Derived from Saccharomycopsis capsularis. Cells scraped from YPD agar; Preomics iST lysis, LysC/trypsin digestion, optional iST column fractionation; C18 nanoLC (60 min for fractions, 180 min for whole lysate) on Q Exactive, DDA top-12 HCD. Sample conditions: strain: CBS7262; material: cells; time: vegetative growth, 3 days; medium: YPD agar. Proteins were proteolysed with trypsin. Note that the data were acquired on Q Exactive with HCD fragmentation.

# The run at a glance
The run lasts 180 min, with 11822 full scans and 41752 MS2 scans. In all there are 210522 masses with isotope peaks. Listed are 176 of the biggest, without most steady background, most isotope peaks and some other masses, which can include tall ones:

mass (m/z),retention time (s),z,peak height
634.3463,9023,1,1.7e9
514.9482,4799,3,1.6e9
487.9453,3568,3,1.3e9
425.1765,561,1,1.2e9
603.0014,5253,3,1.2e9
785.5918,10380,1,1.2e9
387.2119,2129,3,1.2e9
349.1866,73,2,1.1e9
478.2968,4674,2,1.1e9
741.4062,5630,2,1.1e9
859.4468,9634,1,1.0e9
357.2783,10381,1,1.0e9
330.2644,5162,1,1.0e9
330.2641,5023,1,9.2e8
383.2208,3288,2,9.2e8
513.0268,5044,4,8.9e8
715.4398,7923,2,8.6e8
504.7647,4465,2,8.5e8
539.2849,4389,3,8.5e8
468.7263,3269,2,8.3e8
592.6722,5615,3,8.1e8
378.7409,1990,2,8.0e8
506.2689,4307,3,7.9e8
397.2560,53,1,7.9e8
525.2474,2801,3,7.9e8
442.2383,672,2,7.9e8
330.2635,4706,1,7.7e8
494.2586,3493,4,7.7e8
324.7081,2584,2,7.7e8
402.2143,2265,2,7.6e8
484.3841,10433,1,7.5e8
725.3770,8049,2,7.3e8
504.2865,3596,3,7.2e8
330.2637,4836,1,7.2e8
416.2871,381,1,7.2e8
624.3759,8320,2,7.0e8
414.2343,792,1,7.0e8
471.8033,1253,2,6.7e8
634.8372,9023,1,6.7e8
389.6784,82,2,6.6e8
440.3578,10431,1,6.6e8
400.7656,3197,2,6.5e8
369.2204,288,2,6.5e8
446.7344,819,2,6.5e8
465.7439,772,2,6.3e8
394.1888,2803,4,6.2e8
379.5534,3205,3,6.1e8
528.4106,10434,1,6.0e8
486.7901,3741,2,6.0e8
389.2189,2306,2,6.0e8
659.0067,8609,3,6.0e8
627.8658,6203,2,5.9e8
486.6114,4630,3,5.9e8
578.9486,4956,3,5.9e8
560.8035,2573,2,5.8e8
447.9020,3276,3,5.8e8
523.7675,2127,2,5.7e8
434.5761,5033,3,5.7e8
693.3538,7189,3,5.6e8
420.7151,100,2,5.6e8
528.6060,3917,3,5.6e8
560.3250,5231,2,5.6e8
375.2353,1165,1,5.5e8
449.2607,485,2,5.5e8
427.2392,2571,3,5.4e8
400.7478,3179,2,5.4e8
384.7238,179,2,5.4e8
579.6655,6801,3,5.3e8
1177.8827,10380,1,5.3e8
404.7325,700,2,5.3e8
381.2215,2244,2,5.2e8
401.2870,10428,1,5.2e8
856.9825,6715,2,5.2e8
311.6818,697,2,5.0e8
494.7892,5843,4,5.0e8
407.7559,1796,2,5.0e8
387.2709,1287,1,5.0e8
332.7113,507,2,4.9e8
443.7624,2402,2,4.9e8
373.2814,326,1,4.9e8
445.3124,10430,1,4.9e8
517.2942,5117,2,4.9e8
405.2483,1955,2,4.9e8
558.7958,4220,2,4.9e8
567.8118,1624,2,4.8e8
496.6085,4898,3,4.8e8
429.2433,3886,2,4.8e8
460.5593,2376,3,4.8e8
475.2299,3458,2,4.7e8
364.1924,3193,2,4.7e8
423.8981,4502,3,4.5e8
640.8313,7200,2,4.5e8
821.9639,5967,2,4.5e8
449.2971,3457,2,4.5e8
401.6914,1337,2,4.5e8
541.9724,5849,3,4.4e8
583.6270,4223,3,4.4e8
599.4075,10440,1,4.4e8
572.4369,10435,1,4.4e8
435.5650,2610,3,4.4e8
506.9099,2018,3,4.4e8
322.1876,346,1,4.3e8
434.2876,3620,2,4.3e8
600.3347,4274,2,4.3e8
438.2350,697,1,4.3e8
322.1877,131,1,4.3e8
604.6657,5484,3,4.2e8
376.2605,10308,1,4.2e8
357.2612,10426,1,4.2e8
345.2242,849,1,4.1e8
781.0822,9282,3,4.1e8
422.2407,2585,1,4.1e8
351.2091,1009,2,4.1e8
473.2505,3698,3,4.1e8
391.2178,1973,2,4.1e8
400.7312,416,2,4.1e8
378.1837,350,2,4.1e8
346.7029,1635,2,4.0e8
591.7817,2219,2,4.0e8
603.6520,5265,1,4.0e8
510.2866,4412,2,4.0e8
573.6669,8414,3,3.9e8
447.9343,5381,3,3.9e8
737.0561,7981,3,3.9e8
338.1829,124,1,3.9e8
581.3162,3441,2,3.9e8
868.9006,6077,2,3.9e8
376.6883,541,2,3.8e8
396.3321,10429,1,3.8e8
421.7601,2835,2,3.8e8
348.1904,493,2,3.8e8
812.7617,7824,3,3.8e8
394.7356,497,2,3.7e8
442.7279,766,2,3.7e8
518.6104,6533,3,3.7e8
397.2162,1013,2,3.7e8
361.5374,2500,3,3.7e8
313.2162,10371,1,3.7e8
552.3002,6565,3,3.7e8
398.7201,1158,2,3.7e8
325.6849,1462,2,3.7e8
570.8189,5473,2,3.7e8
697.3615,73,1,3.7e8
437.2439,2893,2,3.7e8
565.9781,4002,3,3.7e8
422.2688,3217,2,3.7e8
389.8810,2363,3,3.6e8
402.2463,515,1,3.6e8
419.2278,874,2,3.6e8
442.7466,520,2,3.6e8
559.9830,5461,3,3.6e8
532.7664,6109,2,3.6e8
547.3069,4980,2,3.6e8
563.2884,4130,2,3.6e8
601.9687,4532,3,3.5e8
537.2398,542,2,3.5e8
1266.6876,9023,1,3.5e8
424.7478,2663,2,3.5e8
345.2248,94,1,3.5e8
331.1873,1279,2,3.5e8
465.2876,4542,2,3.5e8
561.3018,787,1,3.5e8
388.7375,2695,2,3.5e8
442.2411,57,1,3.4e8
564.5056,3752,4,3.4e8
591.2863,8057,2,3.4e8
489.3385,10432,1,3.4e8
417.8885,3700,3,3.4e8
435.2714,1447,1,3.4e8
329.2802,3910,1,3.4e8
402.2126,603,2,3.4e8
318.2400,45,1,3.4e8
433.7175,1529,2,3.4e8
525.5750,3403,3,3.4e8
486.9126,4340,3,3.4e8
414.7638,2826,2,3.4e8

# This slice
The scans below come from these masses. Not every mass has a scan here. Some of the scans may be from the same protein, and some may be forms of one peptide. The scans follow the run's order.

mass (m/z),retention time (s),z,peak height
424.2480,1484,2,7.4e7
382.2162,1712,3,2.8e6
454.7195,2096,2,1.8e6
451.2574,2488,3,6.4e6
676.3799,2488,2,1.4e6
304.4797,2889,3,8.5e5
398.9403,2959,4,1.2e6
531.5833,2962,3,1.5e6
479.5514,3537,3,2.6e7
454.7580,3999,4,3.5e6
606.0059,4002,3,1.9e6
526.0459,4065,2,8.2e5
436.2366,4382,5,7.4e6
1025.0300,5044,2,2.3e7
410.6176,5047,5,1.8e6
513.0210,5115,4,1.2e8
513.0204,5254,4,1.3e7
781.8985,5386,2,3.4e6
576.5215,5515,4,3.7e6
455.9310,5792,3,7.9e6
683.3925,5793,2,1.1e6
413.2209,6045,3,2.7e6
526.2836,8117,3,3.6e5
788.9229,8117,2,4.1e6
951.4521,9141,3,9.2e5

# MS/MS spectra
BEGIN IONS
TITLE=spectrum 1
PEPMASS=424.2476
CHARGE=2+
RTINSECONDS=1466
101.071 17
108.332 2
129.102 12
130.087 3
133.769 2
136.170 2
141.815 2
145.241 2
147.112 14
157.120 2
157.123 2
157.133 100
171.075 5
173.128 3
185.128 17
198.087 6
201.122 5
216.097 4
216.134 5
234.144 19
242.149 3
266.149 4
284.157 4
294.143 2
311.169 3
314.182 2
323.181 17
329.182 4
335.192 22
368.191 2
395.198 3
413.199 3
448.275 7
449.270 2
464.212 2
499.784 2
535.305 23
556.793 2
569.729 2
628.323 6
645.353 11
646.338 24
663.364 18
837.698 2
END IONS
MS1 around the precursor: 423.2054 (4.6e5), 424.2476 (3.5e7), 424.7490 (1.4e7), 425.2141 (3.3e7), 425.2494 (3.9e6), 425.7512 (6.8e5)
Assigned peaks: y_1 at 147.11, y_2 at 234.14, y_3 at 335.19, y_4 at 448.28, y_5 at 535.31, y_6 at 663.36, b_2 at 185.13, y_1-H2O at 129.10, y_1-NH3 at 130.09, y_2-H2O at 216.13, y_6-H2O at 645.35, y_6-NH3 at 646.34, y_6-H2O^2 at 323.18, a_2 at 157.13, internal SL-CO at 173.13, internal QS-H2O at 198.09, internal SL at 201.12, internal QS at 216.10, internal LQ at 242.15, internal LQS-H2O at 311.17, internal LQS at 329.18, imm(Q) at 101.07
Leading candidate: ALQSLTSK, 99%
Source protein: Ribosomal 40S subunit protein S10A (DASC09_055750, A0AAV5QUM2, Saccharomycopsis crataegensis)

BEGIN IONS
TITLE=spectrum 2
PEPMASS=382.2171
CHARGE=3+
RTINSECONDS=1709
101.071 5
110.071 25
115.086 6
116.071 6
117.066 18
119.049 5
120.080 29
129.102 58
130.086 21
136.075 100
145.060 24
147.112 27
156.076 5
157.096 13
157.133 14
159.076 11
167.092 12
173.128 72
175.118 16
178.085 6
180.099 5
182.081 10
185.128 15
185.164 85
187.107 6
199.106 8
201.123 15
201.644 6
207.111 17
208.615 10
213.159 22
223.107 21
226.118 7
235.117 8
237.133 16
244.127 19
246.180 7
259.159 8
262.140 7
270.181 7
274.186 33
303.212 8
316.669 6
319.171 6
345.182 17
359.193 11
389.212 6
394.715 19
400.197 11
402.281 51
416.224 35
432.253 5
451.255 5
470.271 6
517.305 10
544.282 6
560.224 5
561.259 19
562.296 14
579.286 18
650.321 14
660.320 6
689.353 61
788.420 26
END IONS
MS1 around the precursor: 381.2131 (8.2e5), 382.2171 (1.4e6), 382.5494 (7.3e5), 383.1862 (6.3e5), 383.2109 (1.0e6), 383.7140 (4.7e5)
Assigned peaks: y_1 at 147.11, y_2 at 303.21, y_3 at 402.28, y_3^2 at 201.64, y_4 at 517.31, y_4^2 at 259.16, y_5^2 at 316.67, y_6 at 689.35, y_6^2 at 345.18, y_7 at 788.42, y_7^2 at 394.72, y_8^2 at 451.26, b_2 at 145.06, b_3 at 244.13, y_1-H2O at 129.10, y_1-NH3 at 130.09, b_3-H2O at 226.12, a_2 at 117.07, internal GVI at 270.18
Leading candidate: SGVIVGDDVRK, 99%
Source protein: Fructose-bisphosphate aldolase (DASC09_045880, A0AAV5QQR6, Saccharomycopsis crataegensis)

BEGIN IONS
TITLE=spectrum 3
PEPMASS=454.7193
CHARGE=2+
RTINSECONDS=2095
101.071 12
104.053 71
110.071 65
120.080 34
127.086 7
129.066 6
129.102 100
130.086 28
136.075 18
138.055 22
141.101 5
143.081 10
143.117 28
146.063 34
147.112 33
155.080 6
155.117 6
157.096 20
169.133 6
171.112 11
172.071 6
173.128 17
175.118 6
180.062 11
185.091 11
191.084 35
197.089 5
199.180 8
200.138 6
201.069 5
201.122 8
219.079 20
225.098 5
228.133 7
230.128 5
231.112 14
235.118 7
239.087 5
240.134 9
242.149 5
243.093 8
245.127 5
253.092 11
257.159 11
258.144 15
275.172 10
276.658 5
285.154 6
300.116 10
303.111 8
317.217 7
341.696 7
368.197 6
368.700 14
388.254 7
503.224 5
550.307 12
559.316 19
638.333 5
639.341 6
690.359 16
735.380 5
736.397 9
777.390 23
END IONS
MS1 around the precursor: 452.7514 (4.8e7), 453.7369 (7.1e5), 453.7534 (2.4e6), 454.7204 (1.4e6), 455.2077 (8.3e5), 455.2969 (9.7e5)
Assigned peaks: y_1 at 147.11, y_2 at 275.17, y_3 at 388.25, y_5 at 559.32, y_6 at 690.36, y_7 at 777.39, b_2 at 219.08, y_1-H2O at 129.10, y_1-NH3 at 130.09, y_2-H2O at 257.16, y_2-NH3 at 258.14, b_2-H2O at 201.07, a_2 at 191.08, internal GNI at 285.15, internal MGN at 303.11, imm(Q) at 101.07, imm(M) at 104.05
Leading candidate: MSMGNIQK, 95%
Source protein: Pdc2 protein (DASC09_059030, A0AAV5QVL6, Saccharomycopsis crataegensis)

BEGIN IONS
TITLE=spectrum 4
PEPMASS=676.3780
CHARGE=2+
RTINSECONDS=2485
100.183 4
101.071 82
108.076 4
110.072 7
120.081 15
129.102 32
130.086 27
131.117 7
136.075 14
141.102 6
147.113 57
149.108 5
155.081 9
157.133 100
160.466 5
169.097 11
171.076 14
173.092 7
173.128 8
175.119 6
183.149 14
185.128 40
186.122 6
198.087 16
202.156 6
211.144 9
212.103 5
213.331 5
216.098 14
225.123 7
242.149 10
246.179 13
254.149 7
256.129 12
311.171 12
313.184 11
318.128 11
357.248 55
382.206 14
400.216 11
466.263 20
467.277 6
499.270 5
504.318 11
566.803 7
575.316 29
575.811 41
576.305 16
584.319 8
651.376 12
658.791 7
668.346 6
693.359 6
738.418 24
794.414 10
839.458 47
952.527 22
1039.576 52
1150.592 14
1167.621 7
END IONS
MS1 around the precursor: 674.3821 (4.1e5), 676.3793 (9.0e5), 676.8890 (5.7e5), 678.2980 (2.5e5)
Relative to scan 1, this peptide measures about 504.26 Da heavier. The peaks in common include that scan's b_2 and y_1. Shifted by that mass: that scan's y_2 to 738.42 (y_6 here), y_3 to 839.46 (y_7 here), y_4 to 952.53 (y_8 here), y_5 to 1039.58 (y_9 here), y_6 to 1167.62 (y_10 here).
Assigned peaks: y_1 at 147.11, y_2 at 246.18, y_4 at 466.26, y_5 at 651.38, y_6 at 738.42, y_7 at 839.46, y_8 at 952.53, y_9 at 1039.58, y_10 at 1167.62, y_10^2 at 584.32, b_2 at 185.13, b_3 at 313.18, b_4 at 400.22, y_1-H2O at 129.10, y_1-NH3 at 130.09, y_10-NH3 at 1150.59, y_10-H2O^2 at 575.32, y_10-NH3^2 at 575.81, b_4-H2O at 382.21, a_2 at 157.13, internal QS-H2O at 198.09, internal QS at 216.10, internal LQ at 242.15, imm(Q) at 101.07, imm(Y) at 136.08
Leading candidate: ALQSLTSK[Carbamidomethyl]GYVK, 75%; other, 25%
Source protein: Ribosomal 40S subunit protein S10A (DASC09_055750, A0AAV5QUM2, Saccharomycopsis crataegensis), if the peptide is right

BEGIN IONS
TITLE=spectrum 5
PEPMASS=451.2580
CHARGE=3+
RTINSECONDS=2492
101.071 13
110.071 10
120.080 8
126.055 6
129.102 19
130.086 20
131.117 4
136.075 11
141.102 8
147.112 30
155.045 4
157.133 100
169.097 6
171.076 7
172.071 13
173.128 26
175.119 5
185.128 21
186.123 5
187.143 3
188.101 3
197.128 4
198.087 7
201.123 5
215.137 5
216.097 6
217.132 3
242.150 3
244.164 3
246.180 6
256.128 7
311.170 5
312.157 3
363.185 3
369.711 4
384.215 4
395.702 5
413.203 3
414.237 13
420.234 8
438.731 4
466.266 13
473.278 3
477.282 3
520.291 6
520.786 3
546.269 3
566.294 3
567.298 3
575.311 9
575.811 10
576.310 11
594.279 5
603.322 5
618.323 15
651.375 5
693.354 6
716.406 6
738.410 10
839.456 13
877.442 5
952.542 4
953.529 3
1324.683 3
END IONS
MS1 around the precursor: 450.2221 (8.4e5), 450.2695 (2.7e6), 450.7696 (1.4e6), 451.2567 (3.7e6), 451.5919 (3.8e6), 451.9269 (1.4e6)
Relative to scan 1, the neutral mass is about 504.27 Da heavier. Shared peaks include that scan's b_2 and y_1. Shifted by that mass: that scan's y_2 to 738.41 (y_6 here), y_3 to 839.46 (y_7 here), y_4 to 952.54 (y_8 here).
Assigned peaks: y_1 at 147.11, y_2 at 246.18, y_4 at 466.27, y_5 at 651.38, y_6 at 738.41, y_6^2 at 369.71, y_7 at 839.46, y_7^2 at 420.23, y_8 at 952.54, y_9^2 at 520.29, b_2 at 185.13, b_11^2 at 603.32, y_1-H2O at 129.10, y_1-NH3 at 130.09, y_10-H2O^2 at 575.31, y_10-NH3^2 at 575.81, a_2 at 157.13, internal SL-CO at 173.13, internal LT-CO at 187.14, internal QS-CO at 188.10, internal LT-H2O at 197.13, internal QS-H2O at 198.09, internal SL at 201.12, internal LT at 215.14, internal QS at 216.10, internal LQ at 242.15, imm(Q) at 101.07, imm(Y) at 136.08, y_10-NH3^2 iso1 at 576.31
Leading candidate: ALQSLTSK[Carbamidomethyl]GYVK, 75%; other, 25%
Source protein: Ribosomal 40S subunit protein S10A (DASC09_055750, A0AAV5QUM2, Saccharomycopsis crataegensis), if the peptide is right

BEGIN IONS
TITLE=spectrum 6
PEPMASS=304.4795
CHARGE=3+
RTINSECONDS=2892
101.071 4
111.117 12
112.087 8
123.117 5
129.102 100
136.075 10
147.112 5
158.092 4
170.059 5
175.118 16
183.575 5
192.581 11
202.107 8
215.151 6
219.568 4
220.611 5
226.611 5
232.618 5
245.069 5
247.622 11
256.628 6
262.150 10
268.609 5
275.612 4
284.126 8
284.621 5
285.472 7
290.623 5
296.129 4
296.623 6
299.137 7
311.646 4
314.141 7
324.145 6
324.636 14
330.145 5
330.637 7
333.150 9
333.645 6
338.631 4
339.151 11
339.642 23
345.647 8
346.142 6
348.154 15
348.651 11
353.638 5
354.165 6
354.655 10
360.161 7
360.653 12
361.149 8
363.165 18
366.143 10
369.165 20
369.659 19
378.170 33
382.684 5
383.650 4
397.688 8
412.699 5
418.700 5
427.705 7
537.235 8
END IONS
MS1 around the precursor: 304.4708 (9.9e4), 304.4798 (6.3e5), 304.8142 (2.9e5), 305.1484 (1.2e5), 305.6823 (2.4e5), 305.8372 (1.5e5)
Assigned peaks: y_1 at 175.12, y_2 at 262.15, y_5^2 at 314.14, y_6^2 at 378.17, y_7^2 at 427.71, y_7^3 at 285.47, y_1-NH3 at 158.09, y_6-H2O^2 at 369.17, y_6-NH3^2 at 369.66, y_7-H2O^2 at 418.70, a_2 at 129.10, imm(Q) at 101.07, imm(R-NH3) at 112.09
Leading candidate: GVQDVLSR + a calcium ion in place of two protons (+37.947 Da) (site open), 90%
Source protein: Fructose-bisphosphate aldolase (DASC09_045880, A0AAV5QQR6, Saccharomycopsis crataegensis)

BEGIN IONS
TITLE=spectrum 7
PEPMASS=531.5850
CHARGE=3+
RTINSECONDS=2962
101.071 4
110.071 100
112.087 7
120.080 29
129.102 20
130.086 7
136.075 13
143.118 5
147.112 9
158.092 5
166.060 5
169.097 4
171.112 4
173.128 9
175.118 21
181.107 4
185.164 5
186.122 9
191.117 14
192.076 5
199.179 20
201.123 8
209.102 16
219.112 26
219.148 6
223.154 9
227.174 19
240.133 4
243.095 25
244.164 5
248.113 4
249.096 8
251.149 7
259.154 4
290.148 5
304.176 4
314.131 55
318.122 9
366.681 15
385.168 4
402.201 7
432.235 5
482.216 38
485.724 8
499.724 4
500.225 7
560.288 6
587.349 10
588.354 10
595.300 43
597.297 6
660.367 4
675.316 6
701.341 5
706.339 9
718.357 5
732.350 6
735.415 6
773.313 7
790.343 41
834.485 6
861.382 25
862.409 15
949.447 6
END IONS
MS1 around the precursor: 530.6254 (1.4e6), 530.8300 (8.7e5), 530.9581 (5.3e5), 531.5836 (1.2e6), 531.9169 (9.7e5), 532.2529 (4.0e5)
Assigned peaks: y_1 at 175.12, y_3 at 482.22, y_4 at 595.30, y_5^2 at 366.68, y_6^2 at 402.20, b_2 at 304.18, b_3 at 432.24, b_4 at 560.29, b_5 at 675.32, b_6 at 790.34, b_7 at 861.38, b_8^2 at 499.72, y_1-NH3 at 158.09, y_2-NH3 at 318.12, b_6-NH3 at 773.31, internal AH-CO at 181.11, internal AH at 209.10, internal HI-CO at 223.15, internal HI at 251.15, imm(Q) at 101.07, imm(H) at 110.07, imm(R-NH3) at 112.09, imm(F) at 120.08
Leading candidate: RFQQDDAHIFC[Carbamidomethyl]R, 99%
Source protein: Threonine--tRNA ligase, cytoplasmic (DASC09_049320, A0AAV5QSP4, Saccharomycopsis crataegensis)

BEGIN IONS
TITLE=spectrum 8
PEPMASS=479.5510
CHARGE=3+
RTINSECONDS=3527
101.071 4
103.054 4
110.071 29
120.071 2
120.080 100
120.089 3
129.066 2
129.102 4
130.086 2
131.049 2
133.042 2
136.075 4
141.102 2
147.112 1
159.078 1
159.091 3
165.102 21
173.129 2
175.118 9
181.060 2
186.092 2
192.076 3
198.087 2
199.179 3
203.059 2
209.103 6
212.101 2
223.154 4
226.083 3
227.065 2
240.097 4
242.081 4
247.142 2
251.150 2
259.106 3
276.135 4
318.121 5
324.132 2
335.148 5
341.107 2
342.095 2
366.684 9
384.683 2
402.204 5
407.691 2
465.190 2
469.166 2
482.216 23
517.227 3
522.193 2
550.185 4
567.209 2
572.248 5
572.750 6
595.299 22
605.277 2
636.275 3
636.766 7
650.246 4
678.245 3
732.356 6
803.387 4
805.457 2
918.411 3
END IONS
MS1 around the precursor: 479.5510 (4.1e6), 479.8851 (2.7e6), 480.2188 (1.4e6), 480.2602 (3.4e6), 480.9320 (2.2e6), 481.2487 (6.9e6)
Compared with scan 7, this peptide measures about 156.10 Da lighter. Shared peaks include scan 7's y_1, y_3, y_4, y_5^2 and y_6^2. Shifted by that mass: scan 7's b_3 to 276.14 (b_2 here).
Assigned peaks: y_1 at 175.12, y_2 at 335.15, y_3 at 482.22, y_4 at 595.30, y_5 at 732.36, y_5^2 at 366.68, y_6 at 803.39, y_6^2 at 402.20, y_7 at 918.41, y_8^2 at 517.23, b_2 at 276.14, y_2-NH3 at 318.12, y_3-NH3 at 465.19, y_9-H2O^2 at 572.25, y_9-NH3^2 at 572.75, y_10-H2O^2 at 636.28, y_10-NH3^2 at 636.77, b_2-NH3 at 259.11, internal AH at 209.10, internal HI-CO at 223.15, internal HI at 251.15, internal DAH at 324.13, imm(Q) at 101.07, imm(H) at 110.07, imm(F) at 120.08, imm(C(cam)) at 133.04
Leading candidate: FQQDDAHIFC[Carbamidomethyl]R, 99%
Source protein: Threonine--tRNA ligase, cytoplasmic (DASC09_049320, A0AAV5QSP4, Saccharomycopsis crataegensis)

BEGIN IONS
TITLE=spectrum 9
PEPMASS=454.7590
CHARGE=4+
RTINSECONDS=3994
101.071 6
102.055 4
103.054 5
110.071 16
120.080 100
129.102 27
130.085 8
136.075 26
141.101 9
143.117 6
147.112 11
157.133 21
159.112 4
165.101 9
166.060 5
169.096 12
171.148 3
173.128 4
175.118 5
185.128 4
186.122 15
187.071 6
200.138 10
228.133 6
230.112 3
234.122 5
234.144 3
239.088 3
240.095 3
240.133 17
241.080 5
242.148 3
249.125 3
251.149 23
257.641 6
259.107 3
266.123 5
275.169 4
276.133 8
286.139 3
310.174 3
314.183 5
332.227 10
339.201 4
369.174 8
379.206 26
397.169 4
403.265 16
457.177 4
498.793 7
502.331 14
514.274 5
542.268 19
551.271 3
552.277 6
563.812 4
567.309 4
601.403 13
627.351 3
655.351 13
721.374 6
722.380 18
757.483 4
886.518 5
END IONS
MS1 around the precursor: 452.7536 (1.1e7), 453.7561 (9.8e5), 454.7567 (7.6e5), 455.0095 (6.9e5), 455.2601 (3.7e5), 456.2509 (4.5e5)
Assigned peaks: y_1 at 147.11, y_2 at 332.23, y_3 at 403.27, y_4 at 502.33, y_5 at 601.40, y_7 at 757.48, b_2 at 251.15, b_3 at 379.21, b_4 at 542.27, b_5 at 655.35, y_1-H2O at 129.10, y_1-NH3 at 130.09, y_9-H2O^2 at 498.79, a_4 at 514.27, internal EG at 187.07, internal HQ at 266.12, internal FQ at 276.13, internal EGV at 286.14, internal QYLF at 552.28, imm(Q) at 101.07, imm(E) at 102.06, imm(H) at 110.07, imm(F) at 120.08, imm(Y) at 136.08
Leading candidate: IHQYLFQEGVVVAK[Carbamidomethyl]K, 90%
Source protein: Ribosomal 40S subunit protein S10A (DASC09_055750, A0AAV5QUM2, Saccharomycopsis crataegensis)

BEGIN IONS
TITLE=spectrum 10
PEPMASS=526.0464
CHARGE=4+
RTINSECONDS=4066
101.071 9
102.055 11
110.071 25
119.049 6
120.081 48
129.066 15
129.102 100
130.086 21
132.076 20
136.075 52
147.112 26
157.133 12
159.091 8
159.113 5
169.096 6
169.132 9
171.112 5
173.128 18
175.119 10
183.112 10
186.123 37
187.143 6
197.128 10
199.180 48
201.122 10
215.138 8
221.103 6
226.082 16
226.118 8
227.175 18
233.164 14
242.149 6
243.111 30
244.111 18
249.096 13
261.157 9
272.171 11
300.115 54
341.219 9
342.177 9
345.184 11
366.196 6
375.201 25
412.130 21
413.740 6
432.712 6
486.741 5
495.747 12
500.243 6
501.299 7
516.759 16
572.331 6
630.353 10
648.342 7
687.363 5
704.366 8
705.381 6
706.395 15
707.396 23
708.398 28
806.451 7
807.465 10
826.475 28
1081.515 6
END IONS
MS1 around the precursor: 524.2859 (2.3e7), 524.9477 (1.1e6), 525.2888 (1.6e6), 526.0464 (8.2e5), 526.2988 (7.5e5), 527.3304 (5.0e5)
Assigned peaks: y_1 at 147.11, y_2 at 261.16, y_5 at 630.35, y_7 at 826.48, y_7^2 at 413.74, b_5 at 648.34, y_1-H2O at 129.10, y_1-NH3 at 130.09, y_4-NH3 at 500.24, imm(Q) at 101.07, imm(E) at 102.06, imm(Y) at 136.08
Leading candidate: LNKYESIELGKPVLQQNK, 85%; other, 15%
Source protein: Clathrin heavy chain (DASC09_028670, A0AAV5QLW8, Saccharomycopsis crataegensis)

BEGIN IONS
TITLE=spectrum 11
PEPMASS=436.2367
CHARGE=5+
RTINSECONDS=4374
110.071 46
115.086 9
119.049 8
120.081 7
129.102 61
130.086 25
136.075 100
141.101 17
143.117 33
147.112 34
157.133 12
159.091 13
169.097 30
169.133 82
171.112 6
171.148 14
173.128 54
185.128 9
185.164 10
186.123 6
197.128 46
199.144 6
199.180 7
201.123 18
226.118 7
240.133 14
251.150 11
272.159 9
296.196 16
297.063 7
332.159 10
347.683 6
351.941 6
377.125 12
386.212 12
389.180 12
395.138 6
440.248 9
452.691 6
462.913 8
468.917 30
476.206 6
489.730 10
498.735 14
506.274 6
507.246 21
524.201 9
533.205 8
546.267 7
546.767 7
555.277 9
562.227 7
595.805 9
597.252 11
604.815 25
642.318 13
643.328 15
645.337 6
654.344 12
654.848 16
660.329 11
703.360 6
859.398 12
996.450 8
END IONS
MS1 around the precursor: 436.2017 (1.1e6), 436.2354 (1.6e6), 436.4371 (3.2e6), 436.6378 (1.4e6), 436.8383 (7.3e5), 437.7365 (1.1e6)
Assigned peaks: y_1 at 147.11, y_4 at 506.27, y_5 at 643.33, y_7 at 859.40, y_8^2 at 498.74, y_9^2 at 555.28, y_10^2 at 604.82, y_11^2 at 654.34, y_12^3 at 468.92, b_2 at 185.13, b_5 at 440.25, b_7 at 660.33, y_1-H2O at 129.10, y_1-NH3 at 130.09, y_8-H2O^2 at 489.73, y_9-H2O^2 at 546.27, y_9-NH3^2 at 546.77, y_10-H2O^2 at 595.81, y_11-H2O^2 at 645.34, b_7-H2O at 642.32, a_2 at 157.13, internal PVV at 296.20, imm(H) at 110.07, imm(Y) at 136.08, y_11^2 iso1 at 654.85
Leading candidate: AIAP[Oxidation]AYGIPVVLHTDHC[Carbamidomethyl]AKK, 30%; other, 70%
Source protein: Fructose-bisphosphate aldolase (DASC09_045880, A0AAV5QQR6, Saccharomycopsis crataegensis), if the peptide is right

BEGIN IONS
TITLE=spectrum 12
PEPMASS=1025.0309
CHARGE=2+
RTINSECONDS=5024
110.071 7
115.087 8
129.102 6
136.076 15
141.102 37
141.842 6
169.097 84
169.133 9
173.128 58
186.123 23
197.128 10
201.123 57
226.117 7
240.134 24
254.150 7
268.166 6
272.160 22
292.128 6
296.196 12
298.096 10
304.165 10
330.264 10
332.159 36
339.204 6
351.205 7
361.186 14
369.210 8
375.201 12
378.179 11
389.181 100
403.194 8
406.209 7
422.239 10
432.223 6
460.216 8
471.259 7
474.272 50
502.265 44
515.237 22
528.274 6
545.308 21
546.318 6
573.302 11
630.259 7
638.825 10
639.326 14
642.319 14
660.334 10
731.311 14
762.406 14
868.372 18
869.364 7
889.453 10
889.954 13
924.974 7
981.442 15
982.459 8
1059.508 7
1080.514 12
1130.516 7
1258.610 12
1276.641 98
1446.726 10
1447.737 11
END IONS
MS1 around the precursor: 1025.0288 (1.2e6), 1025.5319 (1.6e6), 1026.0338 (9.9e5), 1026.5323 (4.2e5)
Assigned peaks: none made
Leading candidate: unknown

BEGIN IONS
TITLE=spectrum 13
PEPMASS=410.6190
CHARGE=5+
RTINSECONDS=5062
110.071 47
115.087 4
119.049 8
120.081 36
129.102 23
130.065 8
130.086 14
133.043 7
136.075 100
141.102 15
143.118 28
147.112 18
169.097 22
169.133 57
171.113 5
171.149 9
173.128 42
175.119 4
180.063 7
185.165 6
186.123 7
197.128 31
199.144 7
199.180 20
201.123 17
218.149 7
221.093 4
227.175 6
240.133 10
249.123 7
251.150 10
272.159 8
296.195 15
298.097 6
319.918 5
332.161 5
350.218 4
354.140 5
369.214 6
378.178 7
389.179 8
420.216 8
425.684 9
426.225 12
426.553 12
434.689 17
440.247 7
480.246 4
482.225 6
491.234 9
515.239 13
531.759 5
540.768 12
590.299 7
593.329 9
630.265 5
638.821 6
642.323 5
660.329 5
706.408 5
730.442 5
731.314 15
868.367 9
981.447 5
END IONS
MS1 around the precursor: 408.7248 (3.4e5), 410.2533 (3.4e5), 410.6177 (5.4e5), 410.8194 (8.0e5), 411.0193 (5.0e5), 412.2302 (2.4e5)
Assigned peaks: none made
Leading candidate: no confident match

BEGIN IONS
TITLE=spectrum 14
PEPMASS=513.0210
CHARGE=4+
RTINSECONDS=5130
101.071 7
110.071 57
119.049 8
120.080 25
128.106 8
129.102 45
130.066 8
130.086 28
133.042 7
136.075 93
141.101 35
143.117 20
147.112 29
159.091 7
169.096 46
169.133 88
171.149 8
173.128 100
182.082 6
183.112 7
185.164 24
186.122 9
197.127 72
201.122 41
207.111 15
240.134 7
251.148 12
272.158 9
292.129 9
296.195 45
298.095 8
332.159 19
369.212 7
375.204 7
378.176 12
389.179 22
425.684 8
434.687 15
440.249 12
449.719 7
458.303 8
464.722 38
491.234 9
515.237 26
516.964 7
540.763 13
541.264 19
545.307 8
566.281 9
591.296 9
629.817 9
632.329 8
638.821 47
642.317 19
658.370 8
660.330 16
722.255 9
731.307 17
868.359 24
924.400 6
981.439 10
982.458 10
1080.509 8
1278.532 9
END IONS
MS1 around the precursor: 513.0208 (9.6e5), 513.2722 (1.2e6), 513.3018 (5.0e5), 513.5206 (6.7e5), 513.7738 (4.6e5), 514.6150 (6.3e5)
Assigned peaks: none made
Leading candidate: none found

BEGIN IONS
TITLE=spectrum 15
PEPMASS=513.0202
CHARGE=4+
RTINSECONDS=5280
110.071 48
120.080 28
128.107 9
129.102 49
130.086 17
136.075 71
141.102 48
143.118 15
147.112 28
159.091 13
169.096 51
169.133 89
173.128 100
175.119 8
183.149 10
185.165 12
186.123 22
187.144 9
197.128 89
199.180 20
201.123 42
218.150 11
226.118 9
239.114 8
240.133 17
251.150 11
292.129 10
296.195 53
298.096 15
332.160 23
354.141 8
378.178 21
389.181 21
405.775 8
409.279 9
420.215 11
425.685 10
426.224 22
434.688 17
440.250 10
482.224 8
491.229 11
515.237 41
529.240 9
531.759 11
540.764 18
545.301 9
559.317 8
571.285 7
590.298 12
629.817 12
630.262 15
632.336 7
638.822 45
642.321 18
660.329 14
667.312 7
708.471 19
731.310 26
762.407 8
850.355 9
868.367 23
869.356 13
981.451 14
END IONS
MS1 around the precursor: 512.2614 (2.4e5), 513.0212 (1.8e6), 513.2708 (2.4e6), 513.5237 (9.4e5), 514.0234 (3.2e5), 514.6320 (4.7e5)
Assigned peaks: none made
Leading candidate: unknown

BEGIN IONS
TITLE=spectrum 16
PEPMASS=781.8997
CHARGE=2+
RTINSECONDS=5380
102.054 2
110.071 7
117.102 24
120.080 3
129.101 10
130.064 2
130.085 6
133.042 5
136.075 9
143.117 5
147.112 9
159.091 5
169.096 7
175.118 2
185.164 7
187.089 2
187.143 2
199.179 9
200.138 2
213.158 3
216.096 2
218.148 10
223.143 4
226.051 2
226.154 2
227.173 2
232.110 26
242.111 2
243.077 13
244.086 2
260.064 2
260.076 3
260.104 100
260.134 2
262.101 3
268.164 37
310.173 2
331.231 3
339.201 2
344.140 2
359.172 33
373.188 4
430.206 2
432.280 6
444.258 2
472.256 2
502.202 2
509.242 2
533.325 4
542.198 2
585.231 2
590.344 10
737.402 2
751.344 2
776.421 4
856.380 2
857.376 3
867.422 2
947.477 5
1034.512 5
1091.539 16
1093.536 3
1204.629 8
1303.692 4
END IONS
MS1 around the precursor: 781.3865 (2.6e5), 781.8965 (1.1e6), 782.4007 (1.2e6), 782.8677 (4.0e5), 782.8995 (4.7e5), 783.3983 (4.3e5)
Assigned peaks: y_1 at 147.11, y_2 at 218.15, y_3 at 331.23, y_4 at 432.28, y_5 at 533.33, y_6 at 590.34, y_7 at 776.42, y_9 at 947.48, y_10 at 1034.51, y_11 at 1091.54, y_12 at 1204.63, y_13 at 1303.69, b_2 at 260.10, b_3 at 359.17, b_4 at 472.26, y_1-H2O at 129.10, y_1-NH3 at 130.09, y_2-H2O at 200.14, a_2 at 232.11, a_4 at 444.26, internal VI-CO at 185.16, internal VI at 213.16, internal C[Carbamidomethyl]VI at 373.19, internal C[Carbamidomethyl]VIG at 430.21, imm(C(cam)) at 133.04, imm(W) at 159.09
Leading candidate: VC[Carbamidomethyl]VIGSGNWGTTIAK, 99%
Source protein: Glycerol-3-phosphate dehydrogenase [NAD(+)] (DASC09_022750, A0AAV5QKB5, Saccharomycopsis crataegensis)

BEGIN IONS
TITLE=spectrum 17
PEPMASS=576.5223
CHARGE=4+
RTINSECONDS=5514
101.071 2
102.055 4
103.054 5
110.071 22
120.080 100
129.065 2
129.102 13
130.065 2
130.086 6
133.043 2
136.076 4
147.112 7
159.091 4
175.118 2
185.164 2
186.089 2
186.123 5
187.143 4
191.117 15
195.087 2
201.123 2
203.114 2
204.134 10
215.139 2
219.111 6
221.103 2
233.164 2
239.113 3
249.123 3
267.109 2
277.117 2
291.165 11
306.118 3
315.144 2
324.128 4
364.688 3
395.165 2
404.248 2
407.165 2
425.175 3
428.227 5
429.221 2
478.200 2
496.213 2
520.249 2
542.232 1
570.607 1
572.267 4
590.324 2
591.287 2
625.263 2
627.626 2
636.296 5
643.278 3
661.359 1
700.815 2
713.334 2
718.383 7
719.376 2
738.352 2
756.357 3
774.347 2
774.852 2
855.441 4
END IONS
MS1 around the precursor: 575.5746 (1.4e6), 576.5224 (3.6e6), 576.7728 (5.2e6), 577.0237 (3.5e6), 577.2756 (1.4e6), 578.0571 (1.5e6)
Assigned peaks: y_1 at 147.11, y_2 at 204.13, y_3 at 291.17, y_4 at 404.25, y_5 at 590.32, y_6 at 661.36, y_7 at 718.38, y_8 at 855.44, y_8^2 at 428.23, y_11^2 at 572.27, y_13^2 at 636.30, y_14^2 at 700.82, y_15^2 at 774.35, b_2 at 219.11, b_5 at 542.23, b_6 at 643.28, b_7 at 756.36, y_1-H2O at 129.10, y_1-NH3 at 130.09, y_2-H2O at 186.12, b_6-H2O at 625.26, b_7-H2O at 738.35, a_2 at 191.12, internal AG-CO at 101.07, internal AG at 129.07, internal TI-CO at 187.14, internal HG at 195.09, internal LS at 201.12, internal TI at 215.14, internal HT-H2O at 221.10, internal HT at 239.11, internal FE-CO at 249.12, internal EH at 267.11, internal FE at 277.12, internal GEH-H2O at 306.12, internal GAW at 315.14, internal GEH at 324.13, internal AGEH at 395.17, internal GEHT at 425.18, imm(E) at 102.06, imm(H) at 110.07, imm(F) at 120.08, imm(C(cam)) at 133.04, imm(W) at 159.09, y_15^2 iso1 at 774.85
Leading candidate: FAGEHTIFEGAGC[Carbamidomethyl]AHGAWLSGK, 99%
Source protein: Polyamine oxidase (DASC09_052920, A0AAV5QTQ7, Saccharomycopsis crataegensis)

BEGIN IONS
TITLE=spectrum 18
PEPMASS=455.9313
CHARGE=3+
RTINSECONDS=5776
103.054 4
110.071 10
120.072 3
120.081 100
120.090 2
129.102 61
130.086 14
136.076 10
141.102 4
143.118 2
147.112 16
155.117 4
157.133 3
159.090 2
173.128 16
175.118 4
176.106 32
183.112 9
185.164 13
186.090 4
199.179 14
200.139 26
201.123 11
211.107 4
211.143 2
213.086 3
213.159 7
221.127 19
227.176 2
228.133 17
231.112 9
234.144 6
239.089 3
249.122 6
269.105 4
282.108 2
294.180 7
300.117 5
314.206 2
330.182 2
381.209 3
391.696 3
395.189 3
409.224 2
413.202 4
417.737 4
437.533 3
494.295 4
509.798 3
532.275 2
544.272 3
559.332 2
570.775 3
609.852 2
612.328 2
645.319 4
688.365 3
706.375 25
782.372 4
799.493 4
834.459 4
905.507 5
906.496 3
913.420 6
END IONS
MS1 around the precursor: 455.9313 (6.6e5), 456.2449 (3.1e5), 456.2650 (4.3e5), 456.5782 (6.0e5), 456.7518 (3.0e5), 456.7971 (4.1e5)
Assigned peaks: y_4 at 494.30, y_6 at 706.38, y_7 at 834.46, y_7^2 at 417.74, y_8 at 905.51, y_9^2 at 509.80, y_10^2 at 559.33, y_11^2 at 609.85, b_2 at 249.12, y_6-H2O at 688.37, y_7-NH3^2 at 409.22, b_2-H2O at 231.11, b_3-H2O at 330.18, a_2 at 221.13, internal TVL at 314.21, imm(F) at 120.08
Leading candidate: FTVLAKPDKLFS, 99%
Source protein: Polyamine oxidase (DASC09_052920, A0AAV5QTQ7, Saccharomycopsis crataegensis)

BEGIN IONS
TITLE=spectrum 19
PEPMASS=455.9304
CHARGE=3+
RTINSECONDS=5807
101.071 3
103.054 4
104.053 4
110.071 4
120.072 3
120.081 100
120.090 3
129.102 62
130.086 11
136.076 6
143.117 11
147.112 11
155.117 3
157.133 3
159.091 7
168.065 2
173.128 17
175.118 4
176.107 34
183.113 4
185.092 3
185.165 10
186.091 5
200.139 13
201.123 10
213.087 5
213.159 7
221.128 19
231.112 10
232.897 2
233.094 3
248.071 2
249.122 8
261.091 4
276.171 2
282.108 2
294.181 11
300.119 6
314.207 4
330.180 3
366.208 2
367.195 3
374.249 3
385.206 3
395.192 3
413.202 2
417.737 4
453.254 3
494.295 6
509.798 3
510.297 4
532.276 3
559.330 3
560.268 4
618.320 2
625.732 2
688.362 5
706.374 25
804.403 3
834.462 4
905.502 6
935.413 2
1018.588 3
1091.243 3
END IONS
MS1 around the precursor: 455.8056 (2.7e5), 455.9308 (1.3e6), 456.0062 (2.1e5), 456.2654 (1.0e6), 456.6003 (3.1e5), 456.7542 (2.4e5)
The same precursor as scan 18. Shared peaks include scan 18's b_2, y_4, y_6, y_7, y_7^2, y_8, y_9^2 and y_10^2.
Assigned peaks: y_4 at 494.30, y_6 at 706.37, y_7 at 834.46, y_7^2 at 417.74, y_8 at 905.50, y_8^2 at 453.25, y_9 at 1018.59, y_9^2 at 509.80, y_10^2 at 559.33, b_2 at 249.12, y_6-H2O at 688.36, b_2-H2O at 231.11, b_3-H2O at 330.18, a_2 at 221.13, internal TVL at 314.21, imm(F) at 120.08, y_9^2 iso1 at 510.30
Leading candidate: FTVLAKPDKLFS, 99%
Source protein: Polyamine oxidase (DASC09_052920, A0AAV5QTQ7, Saccharomycopsis crataegensis)

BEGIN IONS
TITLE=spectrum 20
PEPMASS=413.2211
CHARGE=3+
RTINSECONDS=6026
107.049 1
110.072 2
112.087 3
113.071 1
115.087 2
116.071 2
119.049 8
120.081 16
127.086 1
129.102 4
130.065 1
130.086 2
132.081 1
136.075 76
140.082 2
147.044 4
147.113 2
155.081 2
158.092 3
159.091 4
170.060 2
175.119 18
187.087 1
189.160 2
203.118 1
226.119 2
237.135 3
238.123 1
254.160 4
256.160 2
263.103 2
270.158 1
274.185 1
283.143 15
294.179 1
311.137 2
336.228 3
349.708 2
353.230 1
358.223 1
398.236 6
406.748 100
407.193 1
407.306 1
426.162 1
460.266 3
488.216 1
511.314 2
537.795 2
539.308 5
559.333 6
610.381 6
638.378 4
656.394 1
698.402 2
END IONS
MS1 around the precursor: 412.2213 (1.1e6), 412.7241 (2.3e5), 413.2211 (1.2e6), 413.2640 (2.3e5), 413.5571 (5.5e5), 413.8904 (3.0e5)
Assigned peaks: y_1 at 175.12, y_2 at 274.19, y_3 at 460.27, y_4 at 559.33, y_5^2 at 358.22, y_6^2 at 406.75, y_8^2 at 537.80, b_2 at 311.14, b_3 at 426.16, y_1-NH3 at 158.09, y_5-NH3 at 698.40, y_5-NH3^2 at 349.71, y_6-NH3^2 at 398.24, a_2 at 283.14, internal PR at 254.16, internal FD at 263.10, internal PRV at 353.23, internal PRVW at 539.31, internal PRVWV at 638.38, imm(R-NH3) at 112.09, imm(F) at 120.08, imm(Y) at 136.08, imm(W) at 159.09
Leading candidate: YFDPRVWVR, 99%
Source protein: Fructose-bisphosphate aldolase (DASC09_045880, A0AAV5QQR6, Saccharomycopsis crataegensis)

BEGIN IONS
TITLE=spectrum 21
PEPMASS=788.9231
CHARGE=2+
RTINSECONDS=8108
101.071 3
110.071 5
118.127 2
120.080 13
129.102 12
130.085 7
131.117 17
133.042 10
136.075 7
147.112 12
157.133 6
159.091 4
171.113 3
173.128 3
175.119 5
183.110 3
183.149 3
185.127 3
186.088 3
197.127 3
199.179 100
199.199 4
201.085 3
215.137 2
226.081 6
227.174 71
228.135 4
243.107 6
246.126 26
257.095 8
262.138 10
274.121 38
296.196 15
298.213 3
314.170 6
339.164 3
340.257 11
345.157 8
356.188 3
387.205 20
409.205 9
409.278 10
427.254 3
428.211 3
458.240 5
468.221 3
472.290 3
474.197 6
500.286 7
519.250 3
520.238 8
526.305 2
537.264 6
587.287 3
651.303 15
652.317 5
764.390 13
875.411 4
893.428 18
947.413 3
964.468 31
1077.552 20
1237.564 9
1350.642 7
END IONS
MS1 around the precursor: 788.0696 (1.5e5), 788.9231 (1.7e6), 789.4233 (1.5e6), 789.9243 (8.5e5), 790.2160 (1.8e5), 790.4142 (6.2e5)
Assigned peaks: y_1 at 147.11, y_2 at 262.14, y_3 at 409.21, y_4 at 537.26, y_5 at 651.30, y_6 at 764.39, y_7 at 893.43, y_8 at 964.47, y_9 at 1077.55, b_2 at 227.17, b_3 at 340.26, b_4 at 500.29, y_1-H2O at 129.10, y_1-NH3 at 130.09, y_4-H2O at 519.25, y_4-NH3 at 520.24, a_2 at 199.18, a_4 at 472.29, internal LA-CO at 157.13, internal LA at 185.13, internal AE at 201.09, internal NQ at 243.11, internal LC[Carbamidomethyl]-CO at 246.13, internal LC[Carbamidomethyl] at 274.12, internal LAE at 314.17, internal C[Carbamidomethyl]LA at 345.16, internal LNQ at 356.19, internal ILC[Carbamidomethyl] at 387.21, internal LAEL at 427.25, internal AELN at 428.21, internal LC[Carbamidomethyl]LA at 458.24, internal C[Carbamidomethyl]LAE at 474.20, imm(Q) at 101.07, imm(F) at 120.08, imm(C(cam)) at 133.04
Leading candidate: IILC[Carbamidomethyl]LAELNQFDK, 99%
Source protein: Clathrin heavy chain (DASC09_028670, A0AAV5QLW8, Saccharomycopsis crataegensis)

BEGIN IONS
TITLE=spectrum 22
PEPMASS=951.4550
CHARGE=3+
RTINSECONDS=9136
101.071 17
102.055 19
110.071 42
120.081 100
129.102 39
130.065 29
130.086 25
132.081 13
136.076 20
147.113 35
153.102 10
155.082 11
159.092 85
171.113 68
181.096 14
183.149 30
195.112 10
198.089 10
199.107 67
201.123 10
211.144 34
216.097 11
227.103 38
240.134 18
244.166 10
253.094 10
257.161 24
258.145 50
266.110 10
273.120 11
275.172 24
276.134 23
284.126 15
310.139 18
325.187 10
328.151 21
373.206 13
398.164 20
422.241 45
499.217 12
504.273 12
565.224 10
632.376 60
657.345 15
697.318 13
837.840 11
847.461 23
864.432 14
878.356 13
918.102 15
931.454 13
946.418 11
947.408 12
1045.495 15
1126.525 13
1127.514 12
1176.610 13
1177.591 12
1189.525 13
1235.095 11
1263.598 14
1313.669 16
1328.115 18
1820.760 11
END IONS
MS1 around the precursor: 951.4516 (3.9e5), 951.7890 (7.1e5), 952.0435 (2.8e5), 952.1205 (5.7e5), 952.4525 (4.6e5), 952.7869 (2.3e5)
Assigned peaks: none made
Leading candidate: unassigned

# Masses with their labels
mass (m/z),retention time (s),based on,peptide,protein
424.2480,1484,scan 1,ALQSLTSK,Ribosomal 40S subunit protein S10A (A0AAV5QUM2)
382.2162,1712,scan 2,SGVIVGDDVRK,Fructose-bisphosphate aldolase (A0AAV5QQR6)
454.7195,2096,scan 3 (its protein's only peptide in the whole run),MSMGNIQK,Pdc2 protein (A0AAV5QVL6) (rests on one peptide)
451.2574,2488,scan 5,ALQSLTSK[Carbamidomethyl]GYVK (uncertain),"Ribosomal 40S subunit protein S10A (A0AAV5QUM2), if the peptide is right"
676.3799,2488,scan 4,ALQSLTSK[Carbamidomethyl]GYVK (uncertain),"Ribosomal 40S subunit protein S10A (A0AAV5QUM2), if the peptide is right"
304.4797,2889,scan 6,GVQDVLSR + a calcium ion in place of two protons (+37.947 Da) (site open),Fructose-bisphosphate aldolase (A0AAV5QQR6)
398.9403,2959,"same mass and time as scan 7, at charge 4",RFQQDDAHIFC[Carbamidomethyl]R,"Threonine--tRNA ligase, cytoplasmic (A0AAV5QSP4)"
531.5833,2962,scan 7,RFQQDDAHIFC[Carbamidomethyl]R,"Threonine--tRNA ligase, cytoplasmic (A0AAV5QSP4)"
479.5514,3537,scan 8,FQQDDAHIFC[Carbamidomethyl]R,"Threonine--tRNA ligase, cytoplasmic (A0AAV5QSP4)"
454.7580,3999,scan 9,IHQYLFQEGVVVAK[Carbamidomethyl]K,Ribosomal 40S subunit protein S10A (A0AAV5QUM2)
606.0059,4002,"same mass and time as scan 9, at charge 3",IHQYLFQEGVVVAK[Carbamidomethyl]K,Ribosomal 40S subunit protein S10A (A0AAV5QUM2)
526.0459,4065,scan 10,LNKYESIELGKPVLQQNK,Clathrin heavy chain (A0AAV5QLW8)
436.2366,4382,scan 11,AIAP[Oxidation]AYGIPVVLHTDHC[Carbamidomethyl]AKK (only a guess),"Fructose-bisphosphate aldolase (A0AAV5QQR6), if the peptide is right"
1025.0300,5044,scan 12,unknown,-
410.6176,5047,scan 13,unknown,-
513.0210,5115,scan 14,unknown,-
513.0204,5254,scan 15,unknown,-
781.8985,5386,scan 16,VC[Carbamidomethyl]VIGSGNWGTTIAK,Glycerol-3-phosphate dehydrogenase [NAD(+)] (A0AAV5QKB5)
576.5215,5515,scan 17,FAGEHTIFEGAGC[Carbamidomethyl]AHGAWLSGK,Polyamine oxidase (A0AAV5QTQ7)
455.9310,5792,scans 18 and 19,FTVLAKPDKLFS,Polyamine oxidase (A0AAV5QTQ7)
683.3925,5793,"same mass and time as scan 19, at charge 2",FTVLAKPDKLFS,Polyamine oxidase (A0AAV5QTQ7)
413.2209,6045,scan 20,YFDPRVWVR,Fructose-bisphosphate aldolase (A0AAV5QQR6)
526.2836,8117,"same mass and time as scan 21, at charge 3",IILC[Carbamidomethyl]LAELNQFDK,Clathrin heavy chain (A0AAV5QLW8)
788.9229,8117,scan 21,IILC[Carbamidomethyl]LAELNQFDK,Clathrin heavy chain (A0AAV5QLW8)
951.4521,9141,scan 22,unknown,-

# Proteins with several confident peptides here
- Scans 1 and 9: 2 peptides of Ribosomal 40S subunit protein S10A (DASC09_055750, A0AAV5QUM2, Saccharomycopsis crataegensis). These scans cover residues 11-25 and 44-51 of its 117 residues. Scans 4 and 5 may belong here too.
- Scans 2, 6 and 20: 3 peptides of Fructose-bisphosphate aldolase (DASC09_045880, A0AAV5QQR6, Saccharomycopsis crataegensis). These scans cover residues 2-9, 11-21 and 329-337 of its 360 residues. Scan 11 may belong here too.
- Scans 7 and 8: 2 peptides of Threonine--tRNA ligase, cytoplasmic (DASC09_049320, A0AAV5QSP4, Saccharomycopsis crataegensis). These scans cover residues 456-467 of its 722 residues.
- Scans 10 and 21: 2 peptides of Clathrin heavy chain (DASC09_028670, A0AAV5QLW8, Saccharomycopsis crataegensis). These scans cover residues 428-445 and 498-510 of its 1677 residues.
- Scans 17, 18 and 19: 2 peptides of Polyamine oxidase (DASC09_052920, A0AAV5QTQ7, Saccharomycopsis crataegensis). These scans cover residues 324-335 and 499-520 of its 543 residues.